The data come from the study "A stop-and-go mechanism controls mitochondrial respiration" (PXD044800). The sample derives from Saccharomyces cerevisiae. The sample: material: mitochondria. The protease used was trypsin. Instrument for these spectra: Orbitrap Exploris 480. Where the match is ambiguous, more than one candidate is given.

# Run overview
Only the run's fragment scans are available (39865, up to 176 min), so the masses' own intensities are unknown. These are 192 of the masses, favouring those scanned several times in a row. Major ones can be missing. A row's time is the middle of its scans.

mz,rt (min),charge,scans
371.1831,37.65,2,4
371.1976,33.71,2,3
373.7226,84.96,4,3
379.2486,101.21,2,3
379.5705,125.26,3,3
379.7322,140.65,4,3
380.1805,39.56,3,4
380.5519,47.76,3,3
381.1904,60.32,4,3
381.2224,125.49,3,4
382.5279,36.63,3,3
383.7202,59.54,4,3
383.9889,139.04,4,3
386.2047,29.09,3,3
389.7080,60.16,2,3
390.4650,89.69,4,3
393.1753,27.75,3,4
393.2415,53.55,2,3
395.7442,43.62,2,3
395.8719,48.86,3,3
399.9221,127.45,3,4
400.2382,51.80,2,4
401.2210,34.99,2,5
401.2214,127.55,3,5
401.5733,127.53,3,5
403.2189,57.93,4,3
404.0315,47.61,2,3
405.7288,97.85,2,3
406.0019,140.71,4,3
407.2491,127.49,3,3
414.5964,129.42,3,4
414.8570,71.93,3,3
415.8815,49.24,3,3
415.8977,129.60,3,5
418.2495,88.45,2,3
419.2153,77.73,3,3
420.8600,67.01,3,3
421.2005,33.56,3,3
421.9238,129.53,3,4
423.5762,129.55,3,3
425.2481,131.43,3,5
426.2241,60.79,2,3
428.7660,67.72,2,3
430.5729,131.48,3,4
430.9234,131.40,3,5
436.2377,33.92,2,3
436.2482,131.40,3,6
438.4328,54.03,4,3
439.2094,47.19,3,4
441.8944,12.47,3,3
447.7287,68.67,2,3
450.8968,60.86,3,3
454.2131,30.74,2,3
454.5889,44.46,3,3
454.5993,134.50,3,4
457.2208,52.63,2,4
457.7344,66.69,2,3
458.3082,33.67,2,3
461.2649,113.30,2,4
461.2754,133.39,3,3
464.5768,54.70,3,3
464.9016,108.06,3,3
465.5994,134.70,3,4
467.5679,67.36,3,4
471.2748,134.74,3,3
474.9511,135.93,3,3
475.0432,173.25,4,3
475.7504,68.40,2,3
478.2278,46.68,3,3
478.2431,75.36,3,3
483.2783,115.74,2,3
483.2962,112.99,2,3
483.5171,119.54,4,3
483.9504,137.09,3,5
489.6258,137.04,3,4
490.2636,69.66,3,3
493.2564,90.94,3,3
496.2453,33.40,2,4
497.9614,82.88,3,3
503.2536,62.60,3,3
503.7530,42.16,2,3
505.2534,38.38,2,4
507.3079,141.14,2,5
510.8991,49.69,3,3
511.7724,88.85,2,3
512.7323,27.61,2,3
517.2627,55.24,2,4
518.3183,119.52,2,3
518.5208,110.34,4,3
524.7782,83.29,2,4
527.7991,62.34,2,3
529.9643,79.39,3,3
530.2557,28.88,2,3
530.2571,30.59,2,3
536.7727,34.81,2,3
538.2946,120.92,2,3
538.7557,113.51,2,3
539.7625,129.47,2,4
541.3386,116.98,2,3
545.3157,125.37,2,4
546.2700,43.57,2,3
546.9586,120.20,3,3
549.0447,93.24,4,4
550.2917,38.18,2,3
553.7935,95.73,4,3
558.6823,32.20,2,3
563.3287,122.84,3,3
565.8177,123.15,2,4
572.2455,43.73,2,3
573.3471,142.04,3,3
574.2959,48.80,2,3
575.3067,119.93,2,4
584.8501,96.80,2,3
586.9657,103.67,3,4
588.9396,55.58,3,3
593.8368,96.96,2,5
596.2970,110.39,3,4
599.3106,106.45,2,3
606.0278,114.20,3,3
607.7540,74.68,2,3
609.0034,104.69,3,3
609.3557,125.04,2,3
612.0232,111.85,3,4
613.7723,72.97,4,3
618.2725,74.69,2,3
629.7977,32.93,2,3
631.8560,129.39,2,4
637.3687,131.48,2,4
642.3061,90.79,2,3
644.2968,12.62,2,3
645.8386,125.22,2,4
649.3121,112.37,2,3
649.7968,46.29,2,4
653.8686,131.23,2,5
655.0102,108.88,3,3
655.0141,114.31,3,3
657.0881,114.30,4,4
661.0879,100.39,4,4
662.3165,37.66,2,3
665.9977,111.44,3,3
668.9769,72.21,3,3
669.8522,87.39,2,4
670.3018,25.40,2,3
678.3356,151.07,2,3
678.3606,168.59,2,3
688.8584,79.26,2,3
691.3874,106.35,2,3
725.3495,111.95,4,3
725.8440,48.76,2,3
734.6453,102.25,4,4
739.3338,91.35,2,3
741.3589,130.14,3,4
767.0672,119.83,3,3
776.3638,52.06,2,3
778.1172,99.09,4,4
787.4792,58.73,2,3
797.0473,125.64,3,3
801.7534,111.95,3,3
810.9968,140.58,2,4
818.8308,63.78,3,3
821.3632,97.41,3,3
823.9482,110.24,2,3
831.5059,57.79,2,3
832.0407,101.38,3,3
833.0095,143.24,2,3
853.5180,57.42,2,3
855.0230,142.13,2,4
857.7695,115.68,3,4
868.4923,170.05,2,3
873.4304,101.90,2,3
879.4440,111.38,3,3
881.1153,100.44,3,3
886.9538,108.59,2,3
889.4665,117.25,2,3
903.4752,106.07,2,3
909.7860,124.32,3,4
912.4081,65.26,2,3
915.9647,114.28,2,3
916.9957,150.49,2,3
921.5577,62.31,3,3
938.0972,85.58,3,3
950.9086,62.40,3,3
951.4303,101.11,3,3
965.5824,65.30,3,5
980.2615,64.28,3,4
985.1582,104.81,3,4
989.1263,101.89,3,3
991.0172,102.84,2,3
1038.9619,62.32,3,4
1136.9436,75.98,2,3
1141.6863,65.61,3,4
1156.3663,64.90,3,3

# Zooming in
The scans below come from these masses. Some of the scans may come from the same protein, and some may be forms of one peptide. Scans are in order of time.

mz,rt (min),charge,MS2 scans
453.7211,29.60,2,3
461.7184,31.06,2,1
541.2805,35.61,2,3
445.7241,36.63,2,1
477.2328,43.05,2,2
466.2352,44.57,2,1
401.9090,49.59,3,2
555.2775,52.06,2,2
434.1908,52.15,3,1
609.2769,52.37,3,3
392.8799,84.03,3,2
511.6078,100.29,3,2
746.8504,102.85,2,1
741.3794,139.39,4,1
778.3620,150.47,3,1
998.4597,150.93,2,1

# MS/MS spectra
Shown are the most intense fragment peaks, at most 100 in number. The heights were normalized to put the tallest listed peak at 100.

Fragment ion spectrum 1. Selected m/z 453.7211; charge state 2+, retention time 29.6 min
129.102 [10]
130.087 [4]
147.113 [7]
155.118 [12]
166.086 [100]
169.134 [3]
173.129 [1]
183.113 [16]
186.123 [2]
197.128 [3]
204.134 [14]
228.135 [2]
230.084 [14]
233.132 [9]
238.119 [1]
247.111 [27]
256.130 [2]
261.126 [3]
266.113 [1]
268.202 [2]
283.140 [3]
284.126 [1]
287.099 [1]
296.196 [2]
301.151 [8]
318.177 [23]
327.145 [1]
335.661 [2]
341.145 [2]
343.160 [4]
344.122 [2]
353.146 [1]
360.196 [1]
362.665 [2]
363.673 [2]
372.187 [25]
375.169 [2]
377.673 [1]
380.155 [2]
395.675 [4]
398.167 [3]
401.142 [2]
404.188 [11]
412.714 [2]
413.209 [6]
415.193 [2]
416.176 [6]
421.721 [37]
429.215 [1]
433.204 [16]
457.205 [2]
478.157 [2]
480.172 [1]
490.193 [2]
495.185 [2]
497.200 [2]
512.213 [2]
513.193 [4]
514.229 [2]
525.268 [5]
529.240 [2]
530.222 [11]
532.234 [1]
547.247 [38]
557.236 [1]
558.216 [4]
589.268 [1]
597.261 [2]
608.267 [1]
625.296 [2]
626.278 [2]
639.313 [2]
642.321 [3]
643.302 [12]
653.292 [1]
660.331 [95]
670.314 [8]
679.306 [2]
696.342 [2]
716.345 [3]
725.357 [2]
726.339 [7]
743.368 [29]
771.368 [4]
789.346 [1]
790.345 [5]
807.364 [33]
Likeliest peptide: VM[+15.9949]LNDNGK
Est. probability: 0.99
Alternative assignments: none
Annotated peaks: 147.113 y1, 204.134 y2, 318.177 y3, 433.204 y4, 547.247 y5, 660.331 y6, 807.364 y7, 404.188 y7++, 247.111 b2, 360.196 b3, 589.268 b5, 129.102 y1-H2O, 130.087 y1-NH3, 186.123 y2-H2O, 301.151 y3-NH3, 415.193 y4-H2O, 416.176 y4-NH3, 529.240 y5-H2O, 530.222 y5-NH3, 642.321 y6-H2O, 643.302 y6-NH3, 743.368 y7-CH4SO, 790.345 y7-NH3, 372.187 y7-CH4SO++, 395.675 y7-NH3++, 183.113 b2-CH4SO, 296.196 b3-CH4SO, 525.268 b5-CH4SO, 639.313 b6-CH4SO, 421.721 p-CH4SO++, 228.135 int(LN), 233.132 int(M[+15.9949]L-CO), 261.126 int(M[+15.9949]L), 287.099 int(DNG), 343.160 int(LND), 344.122 int(NDN), 375.169 int(M[+15.9949]LN), 401.142 int(NDNG), 457.205 int(LNDN), 490.193 int(M[+15.9949]LND)

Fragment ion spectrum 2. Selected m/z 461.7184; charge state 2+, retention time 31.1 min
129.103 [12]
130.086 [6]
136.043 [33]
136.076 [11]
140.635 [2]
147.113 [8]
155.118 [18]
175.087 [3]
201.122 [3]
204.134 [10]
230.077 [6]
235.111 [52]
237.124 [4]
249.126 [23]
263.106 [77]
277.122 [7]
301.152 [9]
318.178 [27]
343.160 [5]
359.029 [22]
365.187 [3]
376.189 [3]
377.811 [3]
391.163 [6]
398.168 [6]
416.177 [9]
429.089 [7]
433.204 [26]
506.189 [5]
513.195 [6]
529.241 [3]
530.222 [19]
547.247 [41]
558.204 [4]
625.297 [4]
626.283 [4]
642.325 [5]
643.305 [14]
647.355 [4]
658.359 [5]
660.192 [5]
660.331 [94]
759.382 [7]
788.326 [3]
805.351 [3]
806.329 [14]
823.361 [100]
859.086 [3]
Against scan 1, this peptide measures about 15.99 Da heavier. Shared peaks include that scan's y1, y2, y3, y4, y5 and y6. Shifted by that mass: scan 1's b2 to 263.106, b3 to 376.189, y7 to 823.361.
Likeliest peptide: VM[+31.9898]LNDNGK
Est. probability: 0.90
Alternative assignments: none
Annotated peaks: 147.113 y1, 204.134 y2, 318.178 y3, 433.204 y4, 547.247 y5, 660.331 y6, 823.361 y7, 263.106 b2, 376.189 b3, 129.103 y1-H2O, 130.086 y1-NH3, 301.152 y3-NH3, 416.177 y4-NH3, 529.241 y5-H2O, 530.222 y5-NH3, 642.325 y6-H2O, 643.305 y6-NH3, 805.351 y7-H2O, 806.329 y7-NH3, 235.111 a2, 230.077 int(ND), 249.126 int(M[+31.9898]L-CO), 277.122 int(M[+31.9898]L), 343.160 int(LND), 391.163 int(M[+31.9898]LN), 506.189 int(M[+31.9898]LND)

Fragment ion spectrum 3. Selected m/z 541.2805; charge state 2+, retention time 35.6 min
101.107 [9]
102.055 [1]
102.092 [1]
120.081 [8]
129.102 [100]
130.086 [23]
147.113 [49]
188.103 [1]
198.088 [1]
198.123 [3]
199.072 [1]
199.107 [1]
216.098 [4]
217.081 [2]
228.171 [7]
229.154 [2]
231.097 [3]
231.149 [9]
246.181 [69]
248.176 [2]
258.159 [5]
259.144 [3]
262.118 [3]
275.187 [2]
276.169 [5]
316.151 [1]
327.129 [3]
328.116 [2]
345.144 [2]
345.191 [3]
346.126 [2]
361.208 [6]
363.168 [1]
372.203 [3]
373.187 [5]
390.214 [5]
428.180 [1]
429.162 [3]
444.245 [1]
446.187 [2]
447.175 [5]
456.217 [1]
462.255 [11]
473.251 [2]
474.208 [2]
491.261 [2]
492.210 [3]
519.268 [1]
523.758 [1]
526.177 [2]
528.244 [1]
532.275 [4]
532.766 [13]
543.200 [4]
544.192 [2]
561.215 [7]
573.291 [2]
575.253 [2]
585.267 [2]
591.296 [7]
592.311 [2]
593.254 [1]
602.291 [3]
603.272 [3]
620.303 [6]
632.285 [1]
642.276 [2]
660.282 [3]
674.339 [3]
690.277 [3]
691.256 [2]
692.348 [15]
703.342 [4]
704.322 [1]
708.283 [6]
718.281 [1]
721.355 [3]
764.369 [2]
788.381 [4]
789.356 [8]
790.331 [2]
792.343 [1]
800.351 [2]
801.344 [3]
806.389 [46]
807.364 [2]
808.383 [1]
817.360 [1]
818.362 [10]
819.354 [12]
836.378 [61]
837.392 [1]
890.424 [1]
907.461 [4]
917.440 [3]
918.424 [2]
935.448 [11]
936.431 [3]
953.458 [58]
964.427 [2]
Likeliest peptide: KFNTETDVK
Est. probability: 0.99
Alternative assignments: none
Annotated peaks: 147.113 y1, 246.181 y2, 361.208 y3, 462.255 y4, 591.296 y5, 692.348 y6, 806.389 y7, 953.458 y8, 276.169 b2, 390.214 b3, 491.261 b4, 620.303 b5, 721.355 b6, 836.378 b7, 935.448 b8, 129.102 y1-H2O, 130.086 y1-NH3, 228.171 y2-H2O, 229.154 y2-NH3, 444.245 y4-H2O, 573.291 y5-H2O, 674.339 y6-H2O, 788.381 y7-H2O, 789.356 y7-NH3, 936.431 y8-NH3, 258.159 b2-H2O, 259.144 b2-NH3, 372.203 b3-H2O, 373.187 b3-NH3, 473.251 b4-H2O, 602.291 b5-H2O, 603.272 b5-NH3, 703.342 b6-H2O, 704.322 b6-NH3, 818.362 b7-H2O, 819.354 b7-NH3, 917.440 b8-H2O, 918.424 b8-NH3, 101.107 a1, 248.176 a2, 592.311 a5, 808.383 a7, 532.275 p-H2O++, 532.766 p-NH3++, 188.103 int(NT-CO), 198.088 int(NT-H2O), 199.072 int(TD-H2O), 216.098 int(NT), 217.081 int(TD), 231.097 int(TE), 262.118 int(FN), 316.151 int(TDV), 328.116 int(ETD-H2O), 346.126 int(ETD), 363.168 int(FNT), 446.187 int(NTET), 447.175 int(TETD), 492.210 int(FNTE), 102.055 immonium E, 120.081 immonium F

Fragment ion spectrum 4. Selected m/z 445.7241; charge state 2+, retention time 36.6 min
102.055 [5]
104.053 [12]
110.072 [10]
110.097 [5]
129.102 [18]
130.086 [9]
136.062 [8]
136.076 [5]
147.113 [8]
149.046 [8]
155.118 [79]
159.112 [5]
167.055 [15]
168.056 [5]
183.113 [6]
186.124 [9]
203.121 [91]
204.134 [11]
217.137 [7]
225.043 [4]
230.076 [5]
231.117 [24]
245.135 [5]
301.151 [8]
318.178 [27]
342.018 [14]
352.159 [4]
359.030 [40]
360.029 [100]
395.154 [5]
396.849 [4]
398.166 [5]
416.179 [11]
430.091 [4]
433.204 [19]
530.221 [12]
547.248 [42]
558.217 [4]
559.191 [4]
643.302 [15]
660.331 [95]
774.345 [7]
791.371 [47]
Against scan 1, this peptide measures about 15.99 Da lighter. The peaks in common include scan 1's y1, y2, y3, y4, y5 and y6. Shifted by that mass: that scan's b2 to 231.117, y7 to 791.371.
Likeliest peptide: VMLNDNGK
Est. probability: 0.99
Alternative assignments: none
Annotated peaks: 147.113 y1, 204.134 y2, 318.178 y3, 433.204 y4, 547.248 y5, 660.331 y6, 791.371 y7, 231.117 b2, 129.102 y1-H2O, 130.086 y1-NH3, 186.124 y2-H2O, 301.151 y3-NH3, 416.179 y4-NH3, 530.221 y5-NH3, 643.302 y6-NH3, 774.345 y7-NH3, 203.121 a2, 230.076 int(ND), 104.053 immonium M

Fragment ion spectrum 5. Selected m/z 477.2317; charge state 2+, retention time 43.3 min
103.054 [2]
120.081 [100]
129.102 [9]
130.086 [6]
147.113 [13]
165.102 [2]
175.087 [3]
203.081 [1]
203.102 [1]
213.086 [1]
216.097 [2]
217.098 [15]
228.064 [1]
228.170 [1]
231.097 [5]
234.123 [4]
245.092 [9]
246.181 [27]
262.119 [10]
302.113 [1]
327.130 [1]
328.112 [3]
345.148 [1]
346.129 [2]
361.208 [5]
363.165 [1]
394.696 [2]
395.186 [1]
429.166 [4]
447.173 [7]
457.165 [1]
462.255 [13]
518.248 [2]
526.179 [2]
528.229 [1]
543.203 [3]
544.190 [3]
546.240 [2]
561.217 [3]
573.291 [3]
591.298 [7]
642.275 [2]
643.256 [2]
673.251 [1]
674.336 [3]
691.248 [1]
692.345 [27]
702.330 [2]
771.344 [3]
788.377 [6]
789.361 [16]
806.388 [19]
Relative to scan 3, the neutral mass is about 128.10 Da lighter. The peaks in common include that scan's y1, y2, y3, y4, y5, y6 and y7. Shifted by that mass: scan 3's b3 to 262.119 (b2 here), b4 to 363.165 (b3 here).
Likeliest peptide: FNTETDVK
Est. probability: 0.99
Alternative assignments: none
Annotated peaks: 147.113 y1, 246.181 y2, 361.208 y3, 462.255 y4, 591.298 y5, 692.345 y6, 806.388 y7, 262.119 b2, 363.165 b3, 129.102 y1-H2O, 130.086 y1-NH3, 228.170 y2-H2O, 573.291 y5-H2O, 674.336 y6-H2O, 788.377 y7-H2O, 789.361 y7-NH3, 394.696 y7-H2O++, 395.186 y7-NH3++, 245.092 b2-NH3, 234.123 a2, 203.102 int(TE-CO), 213.086 int(TE-H2O), 216.097 int(NT), 231.097 int(TE), 447.173 int(TETD), 120.081 immonium F

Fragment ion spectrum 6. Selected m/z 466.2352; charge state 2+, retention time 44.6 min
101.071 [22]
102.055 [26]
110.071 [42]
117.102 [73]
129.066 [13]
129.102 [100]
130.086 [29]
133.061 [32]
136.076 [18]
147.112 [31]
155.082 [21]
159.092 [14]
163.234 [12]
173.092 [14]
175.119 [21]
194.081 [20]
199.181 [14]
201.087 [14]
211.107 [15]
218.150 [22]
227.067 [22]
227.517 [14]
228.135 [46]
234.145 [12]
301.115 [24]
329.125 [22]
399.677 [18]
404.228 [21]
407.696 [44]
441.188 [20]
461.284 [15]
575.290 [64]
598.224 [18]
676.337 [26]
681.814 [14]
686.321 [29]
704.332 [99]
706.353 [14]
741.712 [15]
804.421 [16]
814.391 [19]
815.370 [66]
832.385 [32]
Likeliest peptide: VQEGNWAK
Est. probability: 0.99
Alternative assignments: none
Annotated peaks: 147.112 y1, 218.150 y2, 404.228 y3, 575.290 y5, 704.332 y6, 832.385 y7, 228.135 b2, 129.102 y1-H2O, 130.086 y1-NH3, 686.321 y6-H2O, 814.391 y7-H2O, 815.370 y7-NH3, 407.696 y7-H2O++, 211.107 b2-NH3, 301.115 int(EGN), 101.071 immonium Q, 102.055 immonium E, 159.092 immonium W

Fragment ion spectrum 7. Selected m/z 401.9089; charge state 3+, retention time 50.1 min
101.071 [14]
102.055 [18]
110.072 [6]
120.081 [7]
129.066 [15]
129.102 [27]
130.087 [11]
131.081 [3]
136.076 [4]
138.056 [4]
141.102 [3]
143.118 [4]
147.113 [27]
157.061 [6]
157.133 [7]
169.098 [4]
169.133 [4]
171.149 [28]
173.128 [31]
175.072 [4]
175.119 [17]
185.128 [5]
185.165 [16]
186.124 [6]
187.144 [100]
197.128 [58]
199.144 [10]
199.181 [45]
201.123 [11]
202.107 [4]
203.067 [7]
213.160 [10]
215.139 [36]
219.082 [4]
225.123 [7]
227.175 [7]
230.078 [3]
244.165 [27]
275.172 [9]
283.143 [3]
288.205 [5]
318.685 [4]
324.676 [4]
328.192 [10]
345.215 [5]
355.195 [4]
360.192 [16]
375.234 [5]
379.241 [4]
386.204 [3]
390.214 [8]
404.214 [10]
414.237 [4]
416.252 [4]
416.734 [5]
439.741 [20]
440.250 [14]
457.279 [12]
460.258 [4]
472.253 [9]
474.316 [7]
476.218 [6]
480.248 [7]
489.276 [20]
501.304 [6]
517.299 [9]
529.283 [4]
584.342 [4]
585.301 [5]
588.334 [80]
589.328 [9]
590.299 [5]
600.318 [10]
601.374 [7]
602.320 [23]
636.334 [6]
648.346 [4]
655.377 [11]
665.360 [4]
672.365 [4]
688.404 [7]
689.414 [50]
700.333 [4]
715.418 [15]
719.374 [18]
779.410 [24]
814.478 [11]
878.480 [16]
Likeliest peptide: LIVVNK[+57.0215]SM[+15.9949]VK
Est. probability: 0.75
Alternative assignments: other [0.25]
Annotated peaks: 147.113 y1, 480.248 y4, 665.360 y5, 779.410 y6, 390.214 y6++, 878.480 y7, 439.741 y7++, 489.276 y8++, 227.175 b2, 129.102 y1-H2O, 130.087 y1-NH3, 416.252 y4-CH4SO, 648.346 y5-NH3, 324.676 y5-NH3++, 814.478 y7-CH4SO, 457.279 y8-CH4SO++, 199.181 a2

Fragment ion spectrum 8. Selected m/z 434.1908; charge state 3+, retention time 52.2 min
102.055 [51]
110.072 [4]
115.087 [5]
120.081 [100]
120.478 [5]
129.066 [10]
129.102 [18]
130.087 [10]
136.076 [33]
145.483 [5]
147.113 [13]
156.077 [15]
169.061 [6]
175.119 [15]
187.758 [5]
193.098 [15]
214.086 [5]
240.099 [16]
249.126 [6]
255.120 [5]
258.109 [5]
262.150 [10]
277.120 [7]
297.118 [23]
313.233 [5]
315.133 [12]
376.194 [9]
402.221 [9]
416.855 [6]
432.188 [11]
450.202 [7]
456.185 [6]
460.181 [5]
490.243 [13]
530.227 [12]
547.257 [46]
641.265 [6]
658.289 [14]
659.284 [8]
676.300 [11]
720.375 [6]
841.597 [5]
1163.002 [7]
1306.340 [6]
Likeliest peptide: EQGYFEGNNSR
Est. probability: 0.99
Alternative assignments: none
Annotated peaks: 175.119 y1, 262.150 y2, 376.194 y3, 490.243 y4, 547.257 y5, 676.300 y6, 258.109 b2, 315.133 b3, 530.227 y5-NH3, 658.289 y6-H2O, 659.284 y6-NH3, 240.099 b2-H2O, 297.118 b3-H2O, 460.181 b4-H2O, 102.055 a1, 249.126 int(FE-CO), 277.120 int(FE), 120.081 immonium F, 136.076 immonium Y

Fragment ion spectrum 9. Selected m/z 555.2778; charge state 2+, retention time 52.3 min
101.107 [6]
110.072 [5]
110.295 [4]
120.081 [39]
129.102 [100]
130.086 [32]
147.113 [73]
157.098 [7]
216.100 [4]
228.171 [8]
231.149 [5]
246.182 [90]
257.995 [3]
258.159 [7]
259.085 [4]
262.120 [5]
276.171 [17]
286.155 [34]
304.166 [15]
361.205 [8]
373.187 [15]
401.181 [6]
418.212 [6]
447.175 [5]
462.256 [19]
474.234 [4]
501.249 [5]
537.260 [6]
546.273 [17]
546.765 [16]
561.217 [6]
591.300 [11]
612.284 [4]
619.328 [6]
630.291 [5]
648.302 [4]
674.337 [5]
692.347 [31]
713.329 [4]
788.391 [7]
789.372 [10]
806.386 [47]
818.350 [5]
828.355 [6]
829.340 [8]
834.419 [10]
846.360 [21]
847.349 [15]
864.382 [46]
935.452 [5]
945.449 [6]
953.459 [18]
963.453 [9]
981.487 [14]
Against scan 3, the neutral mass is about 27.99 Da heavier. Recurring here: that scan's y1, y2, y3, y4, y5, y6, y7 and y8. Shifted by that mass: scan 3's b2 to 304.166, b3 to 418.212, b5 to 648.302, b7 to 864.382, b8 to 963.453.
Likeliest peptide: [+27.9949]-KFNTETDVK
Est. probability: 0.90
Alternative assignments: none
Annotated peaks: 147.113 y1, 246.182 y2, 361.205 y3, 462.256 y4, 591.300 y5, 692.347 y6, 806.386 y7, 953.459 y8, 157.098 b1, 304.166 b2, 418.212 b3, 648.302 b5, 864.382 b7, 963.453 b8, 130.086 y1-NH3, 228.171 y2-H2O, 674.337 y6-H2O, 789.372 y7-NH3, 935.452 y8-H2O, 286.155 b2-H2O, 401.181 b3-NH3, 501.249 b4-H2O, 630.291 b5-H2O, 846.360 b7-H2O, 847.349 b7-NH3, 129.102 a1, 276.171 a2, 546.273 p-H2O++, 546.765 p-NH3++, 216.100 int(NT), 262.120 int(FN), 447.175 int(TETD), 101.107 immonium K, 120.081 immonium F

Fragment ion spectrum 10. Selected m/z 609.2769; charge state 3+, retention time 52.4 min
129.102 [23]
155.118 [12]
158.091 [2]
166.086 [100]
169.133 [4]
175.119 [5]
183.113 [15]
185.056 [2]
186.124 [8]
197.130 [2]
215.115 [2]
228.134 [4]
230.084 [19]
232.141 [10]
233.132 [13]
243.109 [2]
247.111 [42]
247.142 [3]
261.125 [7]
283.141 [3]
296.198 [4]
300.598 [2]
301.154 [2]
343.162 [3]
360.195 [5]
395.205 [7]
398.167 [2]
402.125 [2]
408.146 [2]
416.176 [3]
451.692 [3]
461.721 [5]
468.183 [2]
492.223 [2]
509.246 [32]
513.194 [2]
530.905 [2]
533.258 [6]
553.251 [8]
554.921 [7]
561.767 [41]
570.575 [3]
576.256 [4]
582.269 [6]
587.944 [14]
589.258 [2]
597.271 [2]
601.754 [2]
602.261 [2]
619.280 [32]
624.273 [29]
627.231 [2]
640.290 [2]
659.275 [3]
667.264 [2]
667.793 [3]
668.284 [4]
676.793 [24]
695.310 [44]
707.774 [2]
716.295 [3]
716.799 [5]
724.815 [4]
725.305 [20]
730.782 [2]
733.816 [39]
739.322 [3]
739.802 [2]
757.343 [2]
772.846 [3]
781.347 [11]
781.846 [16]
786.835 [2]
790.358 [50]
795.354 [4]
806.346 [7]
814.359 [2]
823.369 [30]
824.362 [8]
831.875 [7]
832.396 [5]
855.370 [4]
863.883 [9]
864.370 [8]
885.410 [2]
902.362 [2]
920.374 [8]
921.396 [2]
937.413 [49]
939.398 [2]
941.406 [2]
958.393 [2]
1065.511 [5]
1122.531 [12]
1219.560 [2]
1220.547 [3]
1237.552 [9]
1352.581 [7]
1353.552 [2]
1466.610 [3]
Compared with scan 1, this peptide measures about 919.38 Da heavier. Recurring here: scan 1's b2, b3 and b5. Moved by the same mass, divided by the ion's charge: scan 1's y3 to 1237.552 (y11 here), y4 to 1352.581 (y12 here), y7++ to 863.883 (y15++ here).
Likeliest peptide: VM[+15.9949]LNDN[+0.9840]GKNQADNYGR
Est. probability: 0.99
Alternative assignments: none
Annotated peaks: 175.119 y1, 232.141 y2, 395.205 y3, 509.246 y4, 624.273 y5, 695.310 y6, 823.369 y7, 937.413 y8, 1065.511 y9, 533.258 y9++, 1122.531 y10, 561.767 y10++, 1237.552 y11, 619.280 y11++, 1352.581 y12, 676.793 y12++, 733.816 y13++, 790.358 y14++, 863.883 y15++, 576.256 y15+++, 247.111 b2, 360.195 b3, 589.258 b5, 158.091 y1-NH3, 215.115 y2-NH3, 492.223 y4-NH3, 806.346 y7-NH3, 553.251 y10-NH3++, 667.793 y12-H2O++, 668.284 y12-NH3++, 724.815 y13-H2O++, 725.305 y13-NH3++, 781.347 y14-H2O++, 781.846 y14-NH3++, 831.875 y15-CH4SO++, 855.370 y15-NH3++, 183.113 b2-CH4SO, 296.198 b3-CH4SO, 640.290 b6-CH4SO, 587.944 p-CH4SO+++, 186.124 int(GK), 228.134 int(LN), 233.132 int(M[+15.9949]L-CO), 243.109 int(NQ), 261.125 int(M[+15.9949]L), 343.162 int(LND), 402.125 int(NDN[+0.9840]G), 416.176 int(DN[+0.9840]GK)

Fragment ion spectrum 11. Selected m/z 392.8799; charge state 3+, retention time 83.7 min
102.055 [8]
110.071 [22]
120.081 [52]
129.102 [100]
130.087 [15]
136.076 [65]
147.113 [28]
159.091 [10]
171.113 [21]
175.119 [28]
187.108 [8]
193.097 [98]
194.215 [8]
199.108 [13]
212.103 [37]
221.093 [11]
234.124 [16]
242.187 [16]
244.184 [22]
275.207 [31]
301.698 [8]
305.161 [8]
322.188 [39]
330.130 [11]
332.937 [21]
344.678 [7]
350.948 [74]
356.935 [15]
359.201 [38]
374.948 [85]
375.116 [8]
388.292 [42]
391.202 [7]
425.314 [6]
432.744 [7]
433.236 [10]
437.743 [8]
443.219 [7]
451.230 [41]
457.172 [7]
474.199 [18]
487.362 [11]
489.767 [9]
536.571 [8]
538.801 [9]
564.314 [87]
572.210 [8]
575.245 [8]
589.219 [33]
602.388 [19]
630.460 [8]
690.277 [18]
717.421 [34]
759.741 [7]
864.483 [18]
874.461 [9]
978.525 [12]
Likeliest peptide: FNTET[-18.0106]DVKIK
Est. probability: 0.45
Alternative assignments: FNT[-18.0106]ETDVKIK [0.25]; FNTE[-18.0106]TDVKIK [0.20]
The doubt is over which residue is modified.
Annotated peaks, taking the likeliest candidate: 147.113 y1, 388.292 y3, 487.362 y4, 244.184 y4++, 602.388 y5, 301.698 y5++, 575.245 b5, 690.277 b6, 129.102 y1-H2O, 130.087 y1-NH3, 242.187 y2-H2O, 474.199 b4-H2O, 234.124 a2, 102.055 immonium E, 120.081 immonium F

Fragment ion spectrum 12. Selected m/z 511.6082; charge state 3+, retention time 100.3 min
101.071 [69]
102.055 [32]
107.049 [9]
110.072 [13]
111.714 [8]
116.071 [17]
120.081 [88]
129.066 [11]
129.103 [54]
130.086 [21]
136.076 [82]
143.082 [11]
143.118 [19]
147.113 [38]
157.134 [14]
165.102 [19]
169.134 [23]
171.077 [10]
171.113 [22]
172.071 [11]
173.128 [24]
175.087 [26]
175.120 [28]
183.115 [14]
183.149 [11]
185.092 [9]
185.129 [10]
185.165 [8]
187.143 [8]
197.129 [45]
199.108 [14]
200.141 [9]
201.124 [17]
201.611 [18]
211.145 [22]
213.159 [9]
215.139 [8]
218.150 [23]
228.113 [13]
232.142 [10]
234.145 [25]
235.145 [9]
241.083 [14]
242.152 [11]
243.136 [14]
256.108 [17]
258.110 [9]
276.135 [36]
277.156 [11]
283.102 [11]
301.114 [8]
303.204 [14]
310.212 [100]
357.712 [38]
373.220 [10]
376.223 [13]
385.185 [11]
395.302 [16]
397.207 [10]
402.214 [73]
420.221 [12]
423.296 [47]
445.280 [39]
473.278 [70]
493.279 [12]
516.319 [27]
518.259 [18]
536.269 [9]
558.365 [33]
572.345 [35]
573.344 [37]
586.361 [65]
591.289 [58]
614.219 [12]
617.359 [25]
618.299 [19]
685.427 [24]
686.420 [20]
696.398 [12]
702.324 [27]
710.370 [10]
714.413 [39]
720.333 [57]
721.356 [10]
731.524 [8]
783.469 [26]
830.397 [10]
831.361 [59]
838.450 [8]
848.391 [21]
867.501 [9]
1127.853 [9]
Likeliest peptide: IPVLYVQEGNW[+15.9949]AK
Est. probability: 0.75
Alternative assignments: other [0.25]
Annotated peaks: 147.113 y1, 218.150 y2, 420.221 y3, 591.289 y5, 720.333 y6, 848.391 y7, 710.370 y12++, 211.145 b2, 310.212 b3, 423.296 b4, 586.361 b5, 685.427 b6, 129.103 y1-H2O, 130.086 y1-NH3, 200.141 y2-H2O, 201.124 y2-NH3, 402.214 y3-H2O, 702.324 y6-H2O, 831.361 y7-NH3, 183.149 a2, 395.302 a4, 558.365 a5, 283.102 int(EGN-H2O), 301.114 int(EGN), 376.223 int(VLY), 473.278 int(PVLY), 572.345 int(PVLYV), 101.071 immonium Q, 102.055 immonium E, 136.076 immonium Y

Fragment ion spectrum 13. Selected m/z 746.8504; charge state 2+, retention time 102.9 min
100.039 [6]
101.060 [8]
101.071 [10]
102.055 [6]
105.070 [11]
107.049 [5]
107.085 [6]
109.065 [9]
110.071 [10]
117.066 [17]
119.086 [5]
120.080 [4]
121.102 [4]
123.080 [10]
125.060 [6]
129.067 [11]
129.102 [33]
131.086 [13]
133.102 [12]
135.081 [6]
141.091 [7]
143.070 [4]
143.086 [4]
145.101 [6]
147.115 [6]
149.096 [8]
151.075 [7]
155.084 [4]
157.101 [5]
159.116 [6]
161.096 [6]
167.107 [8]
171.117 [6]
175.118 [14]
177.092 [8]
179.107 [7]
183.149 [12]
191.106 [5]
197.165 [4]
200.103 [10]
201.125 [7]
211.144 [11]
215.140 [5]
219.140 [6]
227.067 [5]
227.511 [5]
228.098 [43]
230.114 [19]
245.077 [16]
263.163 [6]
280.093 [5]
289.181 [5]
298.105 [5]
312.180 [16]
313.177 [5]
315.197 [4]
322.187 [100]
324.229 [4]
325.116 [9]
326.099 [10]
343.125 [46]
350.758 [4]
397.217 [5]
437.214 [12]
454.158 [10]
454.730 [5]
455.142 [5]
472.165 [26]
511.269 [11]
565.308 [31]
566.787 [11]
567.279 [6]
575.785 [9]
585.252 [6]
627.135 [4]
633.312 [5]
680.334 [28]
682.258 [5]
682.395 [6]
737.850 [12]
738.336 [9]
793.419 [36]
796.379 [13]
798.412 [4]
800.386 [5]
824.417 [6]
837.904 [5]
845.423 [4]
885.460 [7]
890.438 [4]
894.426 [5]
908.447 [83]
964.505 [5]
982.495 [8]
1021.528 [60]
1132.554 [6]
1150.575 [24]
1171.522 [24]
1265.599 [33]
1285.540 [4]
Likeliest peptide: [+27.9949]-AQDELDIDKDFR
Est. probability: 0.80
Alternative assignments: other [0.20]
Annotated peaks: 175.118 y1, 322.187 y2, 437.214 y3, 565.308 y4, 680.334 y5, 793.419 y6, 397.217 y6++, 908.447 y7, 454.730 y7++, 1021.528 y8, 511.269 y8++, 1150.575 y9, 575.785 y9++, 1265.599 y10, 633.312 y10++, 100.039 b1, 228.098 b2, 343.125 b3, 472.165 b4, 585.252 b5, 1171.522 b10, 890.438 y7-H2O, 1132.554 y9-H2O, 566.787 y9-H2O++, 567.279 y9-NH3++, 325.116 b3-H2O, 326.099 b3-NH3, 454.158 b4-H2O, 455.142 b4-NH3, 682.258 b6-H2O, 200.103 a2, 737.850 p-H2O++, 738.336 p-NH3++, 227.067 int(DE-H2O), 245.077 int(DE), 101.071 immonium Q, 102.055 immonium E, 120.080 immonium F

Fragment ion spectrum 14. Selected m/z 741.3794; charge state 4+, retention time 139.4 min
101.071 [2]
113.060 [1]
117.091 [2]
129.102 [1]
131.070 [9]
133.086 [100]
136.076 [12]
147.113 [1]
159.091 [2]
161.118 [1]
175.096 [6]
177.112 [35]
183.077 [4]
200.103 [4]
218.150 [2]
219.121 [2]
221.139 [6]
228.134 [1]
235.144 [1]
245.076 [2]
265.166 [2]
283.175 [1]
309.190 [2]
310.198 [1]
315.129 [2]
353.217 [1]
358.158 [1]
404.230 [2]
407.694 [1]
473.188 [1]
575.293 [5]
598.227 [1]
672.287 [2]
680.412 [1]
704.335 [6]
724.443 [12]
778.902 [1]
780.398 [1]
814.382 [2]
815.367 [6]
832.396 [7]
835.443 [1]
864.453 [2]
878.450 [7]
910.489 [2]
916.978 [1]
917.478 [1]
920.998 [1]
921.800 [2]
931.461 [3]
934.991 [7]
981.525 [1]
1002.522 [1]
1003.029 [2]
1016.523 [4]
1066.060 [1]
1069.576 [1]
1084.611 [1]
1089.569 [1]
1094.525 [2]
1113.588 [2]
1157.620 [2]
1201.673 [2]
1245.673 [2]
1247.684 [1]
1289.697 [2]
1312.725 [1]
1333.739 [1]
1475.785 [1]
Compared with scan 6, this peptide measures about 2031.03 Da heavier. Shared peaks include that scan's y1, y2, y3, y5, y6 and y7.
Likeliest peptide: AQDELDIDKDFRIPVLYVQEGNWAK
Est. probability: 0.99
Alternative assignments: none
Annotated peaks: 147.113 y1, 218.150 y2, 404.230 y3, 575.293 y5, 704.335 y6, 832.396 y7, 931.461 y8, 1094.525 y9, 910.489 y15++, 1089.569 y18++, 921.800 y23+++, 200.103 b2, 315.129 b3, 672.287 b6, 780.398 b13++, 878.450 b15++, 934.991 b16++, 1016.523 b17++, 1066.060 b18++, 129.102 y1-H2O, 814.382 y7-H2O, 815.367 y7-NH3, 407.694 y7-H2O++, 183.077 b2-NH3, 358.158 int(DEL), 473.188 int(DELD), 101.071 immonium Q, 136.076 immonium Y, 159.091 immonium W

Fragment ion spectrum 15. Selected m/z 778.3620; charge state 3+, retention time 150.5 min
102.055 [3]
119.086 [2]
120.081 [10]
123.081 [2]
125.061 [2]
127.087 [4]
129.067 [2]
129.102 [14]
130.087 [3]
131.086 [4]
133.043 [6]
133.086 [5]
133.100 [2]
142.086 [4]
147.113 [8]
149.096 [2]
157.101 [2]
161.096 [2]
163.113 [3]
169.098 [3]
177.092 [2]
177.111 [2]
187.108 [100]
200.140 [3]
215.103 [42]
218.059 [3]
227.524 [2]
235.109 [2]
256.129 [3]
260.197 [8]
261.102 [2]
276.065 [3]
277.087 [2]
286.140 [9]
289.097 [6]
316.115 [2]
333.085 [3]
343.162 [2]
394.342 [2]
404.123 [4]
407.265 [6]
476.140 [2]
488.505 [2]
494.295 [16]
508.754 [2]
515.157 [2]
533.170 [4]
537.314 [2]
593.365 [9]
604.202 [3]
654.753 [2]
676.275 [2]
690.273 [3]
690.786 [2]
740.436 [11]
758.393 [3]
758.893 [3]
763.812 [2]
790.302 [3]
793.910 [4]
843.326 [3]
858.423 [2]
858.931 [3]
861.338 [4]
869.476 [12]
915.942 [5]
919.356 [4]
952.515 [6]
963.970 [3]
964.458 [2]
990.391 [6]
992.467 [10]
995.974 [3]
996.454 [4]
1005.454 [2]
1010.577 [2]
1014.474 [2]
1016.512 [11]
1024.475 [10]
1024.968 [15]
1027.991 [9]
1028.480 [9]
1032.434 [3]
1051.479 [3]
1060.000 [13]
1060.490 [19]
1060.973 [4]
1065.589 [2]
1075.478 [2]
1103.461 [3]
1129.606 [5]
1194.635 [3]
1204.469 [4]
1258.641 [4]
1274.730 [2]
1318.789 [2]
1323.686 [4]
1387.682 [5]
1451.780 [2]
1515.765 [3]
Likeliest peptide: DVAGC[+57.0215]DEAKEEIM[+15.9949]EFVSFLK
Est. probability: 0.99
Alternative assignments: none
Annotated peaks: 147.113 y1, 260.197 y2, 407.265 y3, 494.295 y4, 593.365 y5, 740.436 y6, 869.476 y7, 1016.512 y8, 508.754 y8++, 1129.606 y9, 1258.641 y10, 1387.682 y11, 1515.765 y12, 758.393 y12++, 793.910 y13++, 858.423 y14++, 915.942 y15++, 1024.475 y17++, 1060.000 y18++, 215.103 b2, 286.140 b3, 343.162 b4, 1204.469 b11, 129.102 y1-H2O, 130.087 y1-NH3, 952.515 y8-CH4SO, 1194.635 y10-CH4SO, 1323.686 y11-CH4SO, 1451.780 y12-CH4SO, 992.467 y17-CH4SO++, 1027.991 y18-CH4SO++, 1051.479 y18-NH3++, 187.108 a2, 129.067 int(AG), 200.140 int(AK), 218.059 int(GC[+57.0215]), 235.109 int(SF), 276.065 int(C[+57.0215]D), 277.087 int(M[+15.9949]E), 289.097 int(AGC[+57.0215]), 316.115 int(DEA), 333.085 int(GC[+57.0215]D), 404.123 int(AGC[+57.0215]D), 102.055 immonium E, 120.081 immonium F, 133.043 immonium C(cam), 758.893 y12++ isotope, 858.931 y14++ isotope, 1024.968 y17++ isotope

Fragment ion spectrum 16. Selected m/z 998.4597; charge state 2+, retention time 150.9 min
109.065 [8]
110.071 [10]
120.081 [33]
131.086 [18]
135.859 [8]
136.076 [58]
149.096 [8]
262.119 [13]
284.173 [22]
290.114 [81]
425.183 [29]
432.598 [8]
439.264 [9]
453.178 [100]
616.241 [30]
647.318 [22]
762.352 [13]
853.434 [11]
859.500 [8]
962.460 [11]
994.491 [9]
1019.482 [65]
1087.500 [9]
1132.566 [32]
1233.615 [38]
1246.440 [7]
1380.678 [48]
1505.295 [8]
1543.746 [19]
Likeliest peptide: [+27.9949]-NFYYFTIGSIDSFEHK
Est. probability: 0.90
Alternative assignments: none
Annotated peaks: 284.173 y2, 647.318 y5, 962.460 y8, 1019.482 y9, 1132.566 y10, 1233.615 y11, 1380.678 y12, 1543.746 y13, 290.114 b2, 453.178 b3, 616.241 b4, 262.119 a2, 425.183 a3, 110.071 immonium H, 120.081 immonium F, 136.076 immonium Y

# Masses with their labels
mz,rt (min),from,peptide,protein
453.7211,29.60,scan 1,VM[+15.9949]LNDNGK,YTA12
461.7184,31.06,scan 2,VM[+31.9898]LNDNGK,YTA12
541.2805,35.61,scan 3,KFNTETDVK,YTA12
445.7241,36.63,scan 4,VMLNDNGK,YTA12
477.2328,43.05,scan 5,FNTETDVK,YTA12
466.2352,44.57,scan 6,VQEGNWAK,YTA12
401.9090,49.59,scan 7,LIVVNK[+57.0215]SM[+15.9949]VK (uncertain),"YTA12, if the peptide is right"
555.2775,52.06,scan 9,[+27.9949]-KFNTETDVK,YTA12
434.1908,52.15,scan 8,EQGYFEGNNSR,YTA12
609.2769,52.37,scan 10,VM[+15.9949]LNDN[+0.9840]GKNQADNYGR,YTA12
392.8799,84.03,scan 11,FNTET[-18.0106]DVKIK (site uncertain),YTA12
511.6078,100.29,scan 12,IPVLYVQEGNW[+15.9949]AK (uncertain),"YTA12, if the peptide is right"
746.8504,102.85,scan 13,[+27.9949]-AQDELDIDKDFR (uncertain),"YTA12, if the peptide is right"
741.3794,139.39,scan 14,AQDELDIDKDFRIPVLYVQEGNWAK,YTA12
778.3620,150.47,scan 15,DVAGC[+57.0215]DEAKEEIM[+15.9949]EFVSFLK,YTA12
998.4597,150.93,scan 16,[+27.9949]-NFYYFTIGSIDSFEHK,YTA12

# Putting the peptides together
- Scans 1, 2, 3, 4, 5, 6, 8, 9, 10, 11, 14, 15 and 16: 10 peptides of Mitochondrial inner membrane m-AAA protease component YTA12 (YTA12, P40341). These scans cover residues 142-152, 234-265, 269-293, 336-346 and 349-368 of its 825 residues. Scans 7, 12 and 13 may belong here too.